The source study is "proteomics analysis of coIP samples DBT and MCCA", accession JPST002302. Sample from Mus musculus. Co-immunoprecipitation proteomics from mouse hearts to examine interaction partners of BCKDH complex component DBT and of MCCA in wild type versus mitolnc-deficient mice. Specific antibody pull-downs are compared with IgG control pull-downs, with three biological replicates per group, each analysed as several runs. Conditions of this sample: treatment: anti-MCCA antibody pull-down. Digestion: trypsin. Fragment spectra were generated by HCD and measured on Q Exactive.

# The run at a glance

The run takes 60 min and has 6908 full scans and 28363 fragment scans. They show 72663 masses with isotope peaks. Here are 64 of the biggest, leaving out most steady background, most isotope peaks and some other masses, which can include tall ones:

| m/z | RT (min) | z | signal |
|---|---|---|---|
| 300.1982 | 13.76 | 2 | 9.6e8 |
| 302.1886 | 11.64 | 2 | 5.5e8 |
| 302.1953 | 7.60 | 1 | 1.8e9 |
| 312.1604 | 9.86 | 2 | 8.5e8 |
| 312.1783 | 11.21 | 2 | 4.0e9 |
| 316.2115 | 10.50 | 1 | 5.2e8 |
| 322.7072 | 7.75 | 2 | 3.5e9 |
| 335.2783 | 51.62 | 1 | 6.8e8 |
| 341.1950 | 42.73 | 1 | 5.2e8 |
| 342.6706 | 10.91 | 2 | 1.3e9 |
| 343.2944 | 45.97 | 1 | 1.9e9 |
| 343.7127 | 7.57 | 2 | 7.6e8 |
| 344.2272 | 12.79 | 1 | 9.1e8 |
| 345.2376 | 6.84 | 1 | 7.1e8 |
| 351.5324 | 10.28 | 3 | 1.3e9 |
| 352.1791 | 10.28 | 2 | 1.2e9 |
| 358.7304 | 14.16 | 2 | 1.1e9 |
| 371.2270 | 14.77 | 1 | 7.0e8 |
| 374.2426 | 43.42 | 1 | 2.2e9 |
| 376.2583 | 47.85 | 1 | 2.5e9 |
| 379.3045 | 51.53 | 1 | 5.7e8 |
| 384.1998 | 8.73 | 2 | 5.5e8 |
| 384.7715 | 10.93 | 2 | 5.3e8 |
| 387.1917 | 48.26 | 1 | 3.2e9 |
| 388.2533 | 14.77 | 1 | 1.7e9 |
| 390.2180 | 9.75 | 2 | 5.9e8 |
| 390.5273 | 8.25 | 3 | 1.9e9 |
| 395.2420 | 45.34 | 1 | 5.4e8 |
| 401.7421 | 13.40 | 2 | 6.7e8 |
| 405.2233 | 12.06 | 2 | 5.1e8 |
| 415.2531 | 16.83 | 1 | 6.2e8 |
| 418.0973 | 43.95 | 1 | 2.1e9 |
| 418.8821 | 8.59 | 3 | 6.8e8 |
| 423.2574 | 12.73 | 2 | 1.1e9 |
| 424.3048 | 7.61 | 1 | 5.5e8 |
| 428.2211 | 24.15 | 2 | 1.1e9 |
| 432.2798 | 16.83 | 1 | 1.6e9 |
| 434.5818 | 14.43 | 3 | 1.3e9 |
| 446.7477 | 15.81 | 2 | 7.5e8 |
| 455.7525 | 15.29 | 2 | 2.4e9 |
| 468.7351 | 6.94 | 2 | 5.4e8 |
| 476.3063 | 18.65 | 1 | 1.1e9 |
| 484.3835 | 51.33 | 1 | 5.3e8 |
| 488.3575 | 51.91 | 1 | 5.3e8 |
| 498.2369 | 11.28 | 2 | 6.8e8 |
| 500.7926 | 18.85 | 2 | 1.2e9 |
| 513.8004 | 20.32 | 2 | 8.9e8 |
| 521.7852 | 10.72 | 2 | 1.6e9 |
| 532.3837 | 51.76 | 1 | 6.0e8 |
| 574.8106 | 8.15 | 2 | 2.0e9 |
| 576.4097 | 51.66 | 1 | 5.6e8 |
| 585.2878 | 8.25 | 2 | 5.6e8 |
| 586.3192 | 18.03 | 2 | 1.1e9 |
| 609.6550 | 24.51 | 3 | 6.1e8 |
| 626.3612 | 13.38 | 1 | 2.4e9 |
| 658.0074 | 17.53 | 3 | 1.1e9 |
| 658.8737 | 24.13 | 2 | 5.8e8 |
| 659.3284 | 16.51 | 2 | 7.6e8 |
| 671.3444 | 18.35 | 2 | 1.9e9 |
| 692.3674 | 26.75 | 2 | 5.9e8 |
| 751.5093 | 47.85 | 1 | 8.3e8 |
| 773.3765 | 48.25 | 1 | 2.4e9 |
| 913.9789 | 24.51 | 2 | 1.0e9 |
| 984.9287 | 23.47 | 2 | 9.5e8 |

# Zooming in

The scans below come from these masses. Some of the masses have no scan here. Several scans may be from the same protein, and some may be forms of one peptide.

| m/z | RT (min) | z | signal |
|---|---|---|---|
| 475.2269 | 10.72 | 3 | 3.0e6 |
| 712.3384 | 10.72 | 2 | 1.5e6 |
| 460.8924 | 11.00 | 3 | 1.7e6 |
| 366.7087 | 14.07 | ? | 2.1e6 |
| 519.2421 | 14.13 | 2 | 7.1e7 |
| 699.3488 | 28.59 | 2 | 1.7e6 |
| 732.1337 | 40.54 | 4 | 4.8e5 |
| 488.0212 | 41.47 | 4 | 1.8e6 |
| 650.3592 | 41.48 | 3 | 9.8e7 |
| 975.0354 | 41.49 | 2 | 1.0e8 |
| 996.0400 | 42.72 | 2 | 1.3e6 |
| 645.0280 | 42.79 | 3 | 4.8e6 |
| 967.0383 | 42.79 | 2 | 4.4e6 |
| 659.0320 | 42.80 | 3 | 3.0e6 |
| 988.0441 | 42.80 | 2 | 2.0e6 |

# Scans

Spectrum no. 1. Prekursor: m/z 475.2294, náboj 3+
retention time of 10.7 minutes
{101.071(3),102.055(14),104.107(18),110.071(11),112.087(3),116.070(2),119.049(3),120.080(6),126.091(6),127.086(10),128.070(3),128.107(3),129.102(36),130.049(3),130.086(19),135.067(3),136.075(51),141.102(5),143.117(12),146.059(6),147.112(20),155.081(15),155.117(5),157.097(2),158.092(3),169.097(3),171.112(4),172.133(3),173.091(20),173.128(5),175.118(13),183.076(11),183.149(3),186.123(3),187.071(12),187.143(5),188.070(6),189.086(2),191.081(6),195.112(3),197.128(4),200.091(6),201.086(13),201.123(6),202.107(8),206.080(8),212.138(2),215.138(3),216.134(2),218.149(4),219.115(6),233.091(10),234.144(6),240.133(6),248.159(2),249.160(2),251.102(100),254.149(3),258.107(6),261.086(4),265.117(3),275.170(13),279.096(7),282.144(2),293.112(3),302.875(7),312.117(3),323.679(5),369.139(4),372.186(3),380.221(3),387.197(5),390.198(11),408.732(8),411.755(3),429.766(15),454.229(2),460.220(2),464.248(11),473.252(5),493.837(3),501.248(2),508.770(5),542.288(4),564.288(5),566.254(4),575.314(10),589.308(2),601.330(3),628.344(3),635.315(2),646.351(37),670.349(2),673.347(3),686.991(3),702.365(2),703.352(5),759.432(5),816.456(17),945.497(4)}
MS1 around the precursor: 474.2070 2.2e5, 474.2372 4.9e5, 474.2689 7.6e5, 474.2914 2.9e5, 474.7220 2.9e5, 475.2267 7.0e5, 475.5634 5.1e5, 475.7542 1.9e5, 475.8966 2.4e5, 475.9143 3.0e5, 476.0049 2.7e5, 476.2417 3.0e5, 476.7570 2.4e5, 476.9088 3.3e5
Candidates, best first:
1) DYEAEGIAK[Carbamidomethyl]DGAK (probable)
Fragment matches: y1 = 147.112; y2 = 218.149; y3 = 275.170; y4 = 390.198; y5 = 575.314; y6 = 646.351; y6++ = 323.679; y7 = 759.432; y7++ = 380.221; y8 = 816.456; y8++ = 408.732; y9 = 945.497; y9++ = 473.252; y10++ = 508.770; b2 = 279.096; y1-H2O = 129.102; y1-NH3 = 130.086; y2-NH3 = 201.123; y4-H2O = 372.186; y6-H2O = 628.344; y9-H2O++ = 464.248; y11-H2O++ = 564.288; b2-H2O = 261.086; b10-H2O++ = 566.254; a2 = 251.102; internal-GI-CO = 143.117; internal-GI = 171.112; internal-EA-CO = 173.091; internal-EA-H2O = 183.076; internal-EG = 187.071; internal-EA = 201.086; internal-AEG = 258.107; internal-YE-CO = 265.117; internal-YE = 293.112; imm E = 102.055; imm Y = 136.075

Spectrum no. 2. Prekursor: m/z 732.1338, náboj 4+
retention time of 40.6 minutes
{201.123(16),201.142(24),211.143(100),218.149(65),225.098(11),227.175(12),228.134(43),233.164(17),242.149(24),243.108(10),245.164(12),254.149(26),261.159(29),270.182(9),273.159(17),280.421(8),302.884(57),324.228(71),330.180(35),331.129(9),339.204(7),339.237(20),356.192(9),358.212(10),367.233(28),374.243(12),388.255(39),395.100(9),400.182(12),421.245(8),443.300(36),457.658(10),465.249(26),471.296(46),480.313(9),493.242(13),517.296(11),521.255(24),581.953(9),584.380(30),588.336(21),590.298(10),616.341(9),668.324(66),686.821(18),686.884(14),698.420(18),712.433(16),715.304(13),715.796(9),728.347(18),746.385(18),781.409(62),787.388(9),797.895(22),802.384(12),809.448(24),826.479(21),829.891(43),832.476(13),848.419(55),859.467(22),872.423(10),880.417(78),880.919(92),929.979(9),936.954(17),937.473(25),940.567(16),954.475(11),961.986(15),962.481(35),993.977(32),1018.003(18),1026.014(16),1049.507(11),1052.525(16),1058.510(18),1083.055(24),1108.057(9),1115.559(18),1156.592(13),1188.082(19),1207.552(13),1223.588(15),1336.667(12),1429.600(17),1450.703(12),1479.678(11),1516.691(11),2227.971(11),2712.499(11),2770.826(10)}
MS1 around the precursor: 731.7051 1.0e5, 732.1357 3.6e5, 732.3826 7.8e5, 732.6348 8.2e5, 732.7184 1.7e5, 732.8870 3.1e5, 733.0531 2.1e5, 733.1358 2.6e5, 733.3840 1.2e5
Candidates, best first:
1) NIPLLFLQNITGFM[Oxidation]VGRDYEAEGIAK (probable)
Fragment matches: y2 = 218.149; y4 = 388.255; y5 = 517.296; y6 = 588.336; y15++ = 829.891; y16++ = 880.417; y17++ = 936.954; y18++ = 993.977; y21++ = 1188.082; b2 = 228.134; b6 = 698.420; y2-NH3 = 201.123; y15-CH4SO++ = 797.895; y16-CH4SO++ = 848.419; y18-CH4SO++ = 961.986; y19-NH3++ = 1049.507; b4-NH3 = 421.245; internal-GIA = 242.149; internal-IPL = 324.228; internal-LQN = 356.192; internal-LLF = 374.243; internal-PLLF = 471.296; internal-PLLFL = 584.380; internal-PLLFLQ = 712.433; y16++ isotope = 880.919

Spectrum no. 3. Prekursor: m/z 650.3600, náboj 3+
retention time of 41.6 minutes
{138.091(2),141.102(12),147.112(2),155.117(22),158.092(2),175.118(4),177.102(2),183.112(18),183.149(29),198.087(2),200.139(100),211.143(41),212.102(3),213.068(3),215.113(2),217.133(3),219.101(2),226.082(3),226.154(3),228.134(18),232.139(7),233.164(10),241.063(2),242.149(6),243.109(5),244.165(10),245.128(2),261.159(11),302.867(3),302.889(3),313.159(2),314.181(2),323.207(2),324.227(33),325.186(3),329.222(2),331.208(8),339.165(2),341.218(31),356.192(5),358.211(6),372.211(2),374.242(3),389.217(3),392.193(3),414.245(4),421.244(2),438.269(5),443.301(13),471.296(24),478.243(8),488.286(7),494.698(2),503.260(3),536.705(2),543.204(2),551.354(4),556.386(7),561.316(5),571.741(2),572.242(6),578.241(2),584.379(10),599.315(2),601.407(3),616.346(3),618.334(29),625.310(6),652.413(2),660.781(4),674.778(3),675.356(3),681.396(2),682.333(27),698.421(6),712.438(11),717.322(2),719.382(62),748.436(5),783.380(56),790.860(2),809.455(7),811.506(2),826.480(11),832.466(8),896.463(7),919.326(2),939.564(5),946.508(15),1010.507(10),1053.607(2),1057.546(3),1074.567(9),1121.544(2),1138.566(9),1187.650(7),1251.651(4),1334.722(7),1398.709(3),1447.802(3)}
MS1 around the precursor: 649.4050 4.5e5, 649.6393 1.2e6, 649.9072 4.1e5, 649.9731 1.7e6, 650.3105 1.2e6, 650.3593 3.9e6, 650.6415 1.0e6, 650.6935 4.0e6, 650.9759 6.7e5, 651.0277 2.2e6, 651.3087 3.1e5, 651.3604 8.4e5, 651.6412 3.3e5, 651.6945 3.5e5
Against scan 2, the neutral mass is about 976.45 Da lighter. The peaks in common include that scan's b2 and b6. Shifted by that mass, divided by the ion's charge: that scan's y16++ to 392.193 (y7++ here).
Candidates, best first:
1) NIPLLFLQNITGFM[Oxidation]VGR (confident)
Fragment matches: y1 = 175.118; y2 = 232.139; y3 = 331.208; y4 = 478.243; y5 = 625.310; y5++ = 313.159; y6 = 682.333; y7 = 783.380; y7++ = 392.193; y8 = 896.463; y9 = 1010.507; y10 = 1138.566; y11 = 1251.651; y12 = 1398.709; b2 = 228.134; b3 = 325.186; b4 = 438.269; b5 = 551.354; b6 = 698.421; b7 = 811.506; b8 = 939.564; b9 = 1053.607; y1-NH3 = 158.092; y2-NH3 = 215.113; y3-NH3 = 314.181; y4-CH4SO = 414.245; y5-CH4SO = 561.316; y6-CH4SO = 618.334; y7-CH4SO = 719.382; y8-CH4SO = 832.466; y9-CH4SO = 946.508; y10-CH4SO = 1074.567; y10-NH3 = 1121.544; y11-CH4SO = 1187.650; y12-CH4SO = 1334.722; y13-CH4SO = 1447.802; b4-NH3 = 421.244; b6-NH3 = 681.396; a2 = 200.139; internal-IPL = 324.227; internal-LQN = 356.192; internal-LLF = 374.242; internal-FLQ = 389.217; internal-PLLF = 471.296; internal-FLQN = 503.260; internal-PLLFL = 584.379; internal-PLLFLQ = 712.438

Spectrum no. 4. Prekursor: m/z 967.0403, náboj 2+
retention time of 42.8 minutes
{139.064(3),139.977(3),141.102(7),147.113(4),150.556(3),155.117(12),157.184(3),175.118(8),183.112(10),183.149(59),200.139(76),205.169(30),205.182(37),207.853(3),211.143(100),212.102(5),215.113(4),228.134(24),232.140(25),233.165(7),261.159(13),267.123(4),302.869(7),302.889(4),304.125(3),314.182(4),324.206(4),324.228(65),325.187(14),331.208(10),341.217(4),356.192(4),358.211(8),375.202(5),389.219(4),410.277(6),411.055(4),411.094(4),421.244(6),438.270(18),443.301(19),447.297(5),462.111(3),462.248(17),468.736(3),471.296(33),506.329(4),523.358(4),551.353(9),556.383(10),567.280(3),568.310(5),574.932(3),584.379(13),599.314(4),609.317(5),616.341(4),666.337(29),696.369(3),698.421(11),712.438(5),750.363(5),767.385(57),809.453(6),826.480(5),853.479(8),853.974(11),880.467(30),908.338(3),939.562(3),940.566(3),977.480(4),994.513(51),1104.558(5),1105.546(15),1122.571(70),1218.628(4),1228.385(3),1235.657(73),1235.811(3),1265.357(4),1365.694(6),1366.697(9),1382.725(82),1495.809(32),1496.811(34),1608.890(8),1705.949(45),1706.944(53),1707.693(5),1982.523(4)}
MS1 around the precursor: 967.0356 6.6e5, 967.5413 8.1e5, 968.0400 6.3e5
Against scan 3, this peptide measures about 15.99 Da lighter. Recurring here: that scan's b3, b4, b5, b6, b8, y1, y2 and y3. Shifted by that mass: that scan's y4 to 462.248, y5 to 609.317, y6 to 666.337, y7 to 767.385, y8 to 880.467.
Candidates, best first:
1) NIPLLFLQNITGFMVGR (confident)
Fragment matches: y1 = 175.118; y2 = 232.140; y3 = 331.208; y4 = 462.248; y5 = 609.317; y6 = 666.337; y7 = 767.385; y8 = 880.467; y9 = 994.513; y10 = 1122.571; y11 = 1235.657; y12 = 1382.725; y13 = 1495.809; y14 = 1608.890; y15 = 1705.949; y15++ = 853.479; b2 = 228.134; b3 = 325.187; b4 = 438.270; b5 = 551.353; b6 = 698.421; b8 = 939.562; y2-NH3 = 215.113; y3-NH3 = 314.182; y7-NH3 = 750.363; y9-NH3 = 977.480; y10-H2O = 1104.558; y10-NH3 = 1105.546; y11-NH3 = 1218.628; y12-NH3 = 1365.694; b4-NH3 = 421.244; a2 = 200.139; a4 = 410.277; a5 = 523.358; internal-IP-CO = 183.149; internal-IP = 211.143; internal-LF-CO = 233.165; internal-LF = 261.159; internal-IPL = 324.228; internal-LQN = 356.192; internal-FLQ = 389.219; internal-PLLF = 471.296; internal-PLLFL = 584.379; internal-PLLFLQ = 712.438; y15++ isotope = 853.974; b8 isotope = 940.566; y12-NH3 isotope = 1366.697; y13 isotope = 1496.811; y15 isotope = 1706.944

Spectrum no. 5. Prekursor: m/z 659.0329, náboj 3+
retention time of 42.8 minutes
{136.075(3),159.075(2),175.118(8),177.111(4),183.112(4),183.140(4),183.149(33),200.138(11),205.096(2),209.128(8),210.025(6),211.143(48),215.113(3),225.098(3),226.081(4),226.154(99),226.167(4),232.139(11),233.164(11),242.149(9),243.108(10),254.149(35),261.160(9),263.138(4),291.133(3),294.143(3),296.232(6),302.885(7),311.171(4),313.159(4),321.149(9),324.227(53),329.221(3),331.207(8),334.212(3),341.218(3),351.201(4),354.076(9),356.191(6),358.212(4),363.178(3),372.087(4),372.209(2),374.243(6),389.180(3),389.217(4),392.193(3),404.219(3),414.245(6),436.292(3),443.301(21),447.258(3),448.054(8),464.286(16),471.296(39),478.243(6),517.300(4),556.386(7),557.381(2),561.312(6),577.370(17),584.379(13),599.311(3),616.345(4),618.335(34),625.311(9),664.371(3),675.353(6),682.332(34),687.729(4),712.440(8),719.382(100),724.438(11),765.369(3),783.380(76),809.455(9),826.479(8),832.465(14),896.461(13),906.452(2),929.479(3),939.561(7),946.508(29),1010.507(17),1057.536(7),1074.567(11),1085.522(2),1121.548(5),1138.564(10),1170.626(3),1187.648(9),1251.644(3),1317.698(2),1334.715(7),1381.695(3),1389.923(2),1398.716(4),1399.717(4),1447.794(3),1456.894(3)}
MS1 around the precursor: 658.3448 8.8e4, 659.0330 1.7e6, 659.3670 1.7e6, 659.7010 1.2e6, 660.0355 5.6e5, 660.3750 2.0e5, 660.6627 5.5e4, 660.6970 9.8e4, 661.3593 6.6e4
Against scan 3, the neutral mass is about 26.02 Da heavier. Shared peaks include that scan's y6, y7, y7++, y8, y9, y10, y11 and y12. Shifted by that mass: scan 3's b2 to 254.149, b3 to 351.201, b4 to 464.286, b5 to 577.370, b6 to 724.438.
Candidates, best first:
1) [Delta:H(2)C(2)]-NIPLLFLQNITGFM[Oxidation]VGR (probable)
Fragment matches: y1 = 175.118; y2 = 232.139; y3 = 331.207; y4 = 478.243; y5 = 625.311; y5++ = 313.159; y6 = 682.332; y7 = 783.380; y7++ = 392.193; y8 = 896.461; y9 = 1010.507; y10 = 1138.564; y11 = 1251.644; y12 = 1398.716; b2 = 254.149; b3 = 351.201; b4 = 464.286; b5 = 577.370; b6 = 724.438; y2-NH3 = 215.113; y4-CH4SO = 414.245; y5-CH4SO = 561.312; y6-CH4SO = 618.335; y7-CH4SO = 719.382; y7-H2O = 765.369; y8-CH4SO = 832.465; y9-CH4SO = 946.508; y10-CH4SO = 1074.567; y10-NH3 = 1121.548; y11-CH4SO = 1187.648; y12-CH4SO = 1334.715; y12-NH3 = 1381.695; y13-CH4SO = 1447.794; b4-NH3 = 447.258; a2 = 226.154; a4 = 436.292; internal-IPL = 324.227; internal-LQN = 356.191; internal-LLF = 374.243; internal-FLQ = 389.217; internal-PLLF = 471.296; internal-PLLFL = 584.379; internal-PLLFLQ = 712.440; y12 isotope = 1399.717

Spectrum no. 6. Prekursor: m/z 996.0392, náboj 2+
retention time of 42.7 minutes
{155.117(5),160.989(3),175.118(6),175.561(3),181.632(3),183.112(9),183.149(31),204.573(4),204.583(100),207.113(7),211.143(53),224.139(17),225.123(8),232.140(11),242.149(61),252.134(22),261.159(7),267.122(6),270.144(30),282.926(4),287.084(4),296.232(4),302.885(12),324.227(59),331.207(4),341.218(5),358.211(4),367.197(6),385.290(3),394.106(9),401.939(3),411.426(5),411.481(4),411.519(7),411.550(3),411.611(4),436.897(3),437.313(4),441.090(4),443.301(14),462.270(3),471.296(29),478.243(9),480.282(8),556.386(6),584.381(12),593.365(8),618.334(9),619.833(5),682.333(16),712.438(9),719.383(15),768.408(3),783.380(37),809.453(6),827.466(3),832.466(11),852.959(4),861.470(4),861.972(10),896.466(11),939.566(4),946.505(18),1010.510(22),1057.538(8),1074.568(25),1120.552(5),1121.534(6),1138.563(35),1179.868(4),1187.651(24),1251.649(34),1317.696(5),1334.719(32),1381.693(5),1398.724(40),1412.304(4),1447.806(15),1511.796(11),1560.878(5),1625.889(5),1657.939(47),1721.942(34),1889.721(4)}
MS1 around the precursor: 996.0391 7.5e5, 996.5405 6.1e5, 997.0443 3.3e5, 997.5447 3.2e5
Against scan 3, this peptide measures about 42.01 Da heavier. Recurring here: scan 3's y4, y6, y7, y8, y9, y10, y11 and y12. Moved by the same mass: scan 3's b2 to 270.144, b3 to 367.197, b4 to 480.282, b5 to 593.365.
Candidates, best first:
1) [Acetyl]-NIPLLFLQNITGFM[Oxidation]VGR (likely)
Fragment matches: y1 = 175.118; y2 = 232.140; y3 = 331.207; y4 = 478.243; y6 = 682.333; y7 = 783.380; y8 = 896.466; y9 = 1010.510; y10 = 1138.563; y11 = 1251.649; y12 = 1398.724; y13 = 1511.796; y15 = 1721.942; y15++ = 861.470; b2 = 270.144; b3 = 367.197; b4 = 480.282; b5 = 593.365; y6-CH4SO = 618.334; y7-CH4SO = 719.383; y8-CH4SO = 832.466; y9-CH4SO = 946.505; y10-CH4SO = 1074.568; y10-H2O = 1120.552; y10-NH3 = 1121.534; y11-CH4SO = 1187.651; y12-CH4SO = 1334.719; y12-NH3 = 1381.693; y13-CH4SO = 1447.806; y14-CH4SO = 1560.878; y15-CH4SO = 1657.939; y15-NH3++ = 852.959; b2-H2O = 252.134; b4-H2O = 462.270; a2 = 242.149; internal-IPL = 324.227; internal-IPLL = 437.313; internal-PLLF = 471.296; internal-PLLFL = 584.381; internal-PLLFLQ = 712.438

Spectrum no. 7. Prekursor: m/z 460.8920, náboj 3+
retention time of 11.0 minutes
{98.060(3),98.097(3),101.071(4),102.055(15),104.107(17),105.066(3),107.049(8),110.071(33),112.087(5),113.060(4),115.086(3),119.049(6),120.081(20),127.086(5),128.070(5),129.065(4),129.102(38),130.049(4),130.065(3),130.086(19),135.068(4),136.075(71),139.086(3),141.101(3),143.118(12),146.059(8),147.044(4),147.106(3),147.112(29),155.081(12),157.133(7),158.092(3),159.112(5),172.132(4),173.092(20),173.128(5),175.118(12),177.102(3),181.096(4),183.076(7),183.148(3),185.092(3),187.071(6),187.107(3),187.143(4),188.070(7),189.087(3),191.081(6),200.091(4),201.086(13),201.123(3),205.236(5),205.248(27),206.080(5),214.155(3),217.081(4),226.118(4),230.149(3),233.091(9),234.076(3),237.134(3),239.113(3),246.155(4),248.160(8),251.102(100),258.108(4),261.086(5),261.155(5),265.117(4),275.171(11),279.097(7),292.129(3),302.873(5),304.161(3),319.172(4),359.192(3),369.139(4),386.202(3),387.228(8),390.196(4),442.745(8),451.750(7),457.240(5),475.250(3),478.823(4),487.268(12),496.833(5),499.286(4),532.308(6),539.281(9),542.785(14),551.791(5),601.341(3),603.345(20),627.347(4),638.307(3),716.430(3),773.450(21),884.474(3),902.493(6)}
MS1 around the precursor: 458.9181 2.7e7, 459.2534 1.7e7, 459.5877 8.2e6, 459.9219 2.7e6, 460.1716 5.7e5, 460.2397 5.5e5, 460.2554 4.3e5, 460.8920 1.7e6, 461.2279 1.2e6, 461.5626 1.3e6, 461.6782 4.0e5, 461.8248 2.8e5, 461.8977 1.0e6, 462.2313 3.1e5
Compared with scan 1, this peptide measures about 43.01 Da lighter. Recurring here: that scan's b2, y1, y3 and y4. Shifted by that mass, divided by the ion's charge: that scan's y5 to 532.308, y6 to 603.345, y7 to 716.430, y8 to 773.450, y8++ to 387.228.
Candidates, best first:
1) DYEAEGIAK[Methyl]DGAK (possible)
2) DYEAEGIAKD[Methyl]GAK (unlikely)
The doubt is over which residue is modified.
Fragment matches, assuming the first: y1 = 147.112; y3 = 275.171; y4 = 390.196; y5 = 532.308; y6 = 603.345; y7 = 716.430; y8 = 773.450; y8++ = 387.228; y9 = 902.493; y9++ = 451.750; y10++ = 487.268; y11++ = 551.791; b2 = 279.097; y1-H2O = 129.102; y1-NH3 = 130.086; y2-NH3 = 201.123; y9-H2O = 884.474; y9-H2O++ = 442.745; y11-H2O++ = 542.785; b2-H2O = 261.086; a2 = 251.102; internal-GA-CO = 101.071; internal-GA = 129.065; internal-EA-CO = 173.092; internal-EA-H2O = 183.076; internal-EG = 187.071; internal-EA = 201.086; internal-AK[Methyl] = 214.155; internal-AEG = 258.108; internal-AK[Methyl]DG = 386.202; imm E = 102.055; imm Y = 136.075

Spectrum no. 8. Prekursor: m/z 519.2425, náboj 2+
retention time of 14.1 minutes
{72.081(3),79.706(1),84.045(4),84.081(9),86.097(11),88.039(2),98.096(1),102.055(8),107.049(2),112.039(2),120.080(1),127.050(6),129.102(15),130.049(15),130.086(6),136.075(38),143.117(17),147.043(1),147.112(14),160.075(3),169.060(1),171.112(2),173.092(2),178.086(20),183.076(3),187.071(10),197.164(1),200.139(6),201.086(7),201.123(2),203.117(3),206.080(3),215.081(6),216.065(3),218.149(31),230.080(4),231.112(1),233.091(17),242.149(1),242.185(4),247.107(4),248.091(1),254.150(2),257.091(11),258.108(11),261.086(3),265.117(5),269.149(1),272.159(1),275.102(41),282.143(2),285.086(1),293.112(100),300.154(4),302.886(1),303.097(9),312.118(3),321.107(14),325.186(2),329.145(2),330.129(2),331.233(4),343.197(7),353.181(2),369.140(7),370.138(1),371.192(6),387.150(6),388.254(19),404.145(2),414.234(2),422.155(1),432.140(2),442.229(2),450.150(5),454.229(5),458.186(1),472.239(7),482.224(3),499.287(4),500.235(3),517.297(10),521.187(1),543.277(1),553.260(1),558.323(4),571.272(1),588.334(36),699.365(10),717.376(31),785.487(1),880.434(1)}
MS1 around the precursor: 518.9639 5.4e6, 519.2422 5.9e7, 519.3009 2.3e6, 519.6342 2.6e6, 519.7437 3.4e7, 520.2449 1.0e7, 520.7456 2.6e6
Against scan 2, the neutral mass is about 1888.04 Da lighter. The peaks in common include that scan's y2, y4, y5 and y6.
Candidates, best first:
1) [Acetyl]-DYEAEGIAK (likely)
Fragment matches: y1 = 147.112; y2 = 218.149; y3 = 331.233; y4 = 388.254; y5 = 517.297; y6 = 588.334; y7 = 717.376; y8 = 880.434; b2 = 321.107; b3 = 450.150; b4 = 521.187; y1-H2O = 129.102; y1-NH3 = 130.086; y2-H2O = 200.139; y2-NH3 = 201.123; y5-H2O = 499.287; y7-H2O = 699.365; b2-H2O = 303.097; b3-H2O = 432.140; a1 = 130.049; a2 = 293.112; a3 = 422.155; internal-GI-CO = 143.117; internal-EG-H2O = 169.060; internal-GI = 171.112; internal-EA-CO = 173.092; internal-EA-H2O = 183.076; internal-EG = 187.071; internal-EA = 201.086; internal-GIA = 242.149; internal-AEG = 258.108; internal-EGI-H2O = 282.143; internal-EGI = 300.154; internal-EAE-H2O = 312.118; internal-EAE = 330.129; internal-AEGI = 371.192; internal-EAEG = 387.150; imm E-H2O = 84.045; imm K-NH3 = 84.081; imm L/I = 86.097; imm D = 88.039; imm E = 102.055; imm Y = 136.075

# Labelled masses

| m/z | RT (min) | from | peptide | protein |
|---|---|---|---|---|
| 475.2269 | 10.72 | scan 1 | DYEAEGIAK[Carbamidomethyl]DGAK | Mccc2 |
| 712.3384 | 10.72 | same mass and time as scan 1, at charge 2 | DYEAEGIAK[Carbamidomethyl]DGAK | Mccc2 |
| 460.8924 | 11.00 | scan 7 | DYEAEGIAK[Methyl]DGAK (site uncertain) | Mccc2 |
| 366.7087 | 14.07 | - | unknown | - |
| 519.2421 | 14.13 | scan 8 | [Acetyl]-DYEAEGIAK (uncertain) | Mccc2, if the peptide is right |
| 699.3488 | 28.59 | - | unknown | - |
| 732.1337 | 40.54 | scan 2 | NIPLLFLQNITGFM[Oxidation]VGRDYEAEGIAK | Mccc2 |
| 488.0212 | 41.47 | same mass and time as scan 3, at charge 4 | NIPLLFLQNITGFM[Oxidation]VGR | Mccc2 |
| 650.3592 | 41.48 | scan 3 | NIPLLFLQNITGFM[Oxidation]VGR | Mccc2 |
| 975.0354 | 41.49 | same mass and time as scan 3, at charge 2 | NIPLLFLQNITGFM[Oxidation]VGR | Mccc2 |
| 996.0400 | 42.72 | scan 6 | [Acetyl]-NIPLLFLQNITGFM[Oxidation]VGR (uncertain) | Mccc2, if the peptide is right |
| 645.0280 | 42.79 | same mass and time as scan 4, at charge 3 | NIPLLFLQNITGFMVGR | Mccc2 |
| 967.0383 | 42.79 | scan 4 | NIPLLFLQNITGFMVGR | Mccc2 |
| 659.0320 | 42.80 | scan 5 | [Delta:H(2)C(2)]-NIPLLFLQNITGFM[Oxidation]VGR | Mccc2 |
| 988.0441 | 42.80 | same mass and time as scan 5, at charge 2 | [Delta:H(2)C(2)]-NIPLLFLQNITGFM[Oxidation]VGR | Mccc2 |

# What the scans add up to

- Scans 1, 2, 3, 4, 5 and 7: 3 peptides of Methylcrotonoyl-CoA carboxylase beta chain, mitochondrial (Mccc2, Q3ULD5). These scans cover residues 395-424 of its 563 residues. Scans 6 and 8 may belong here too.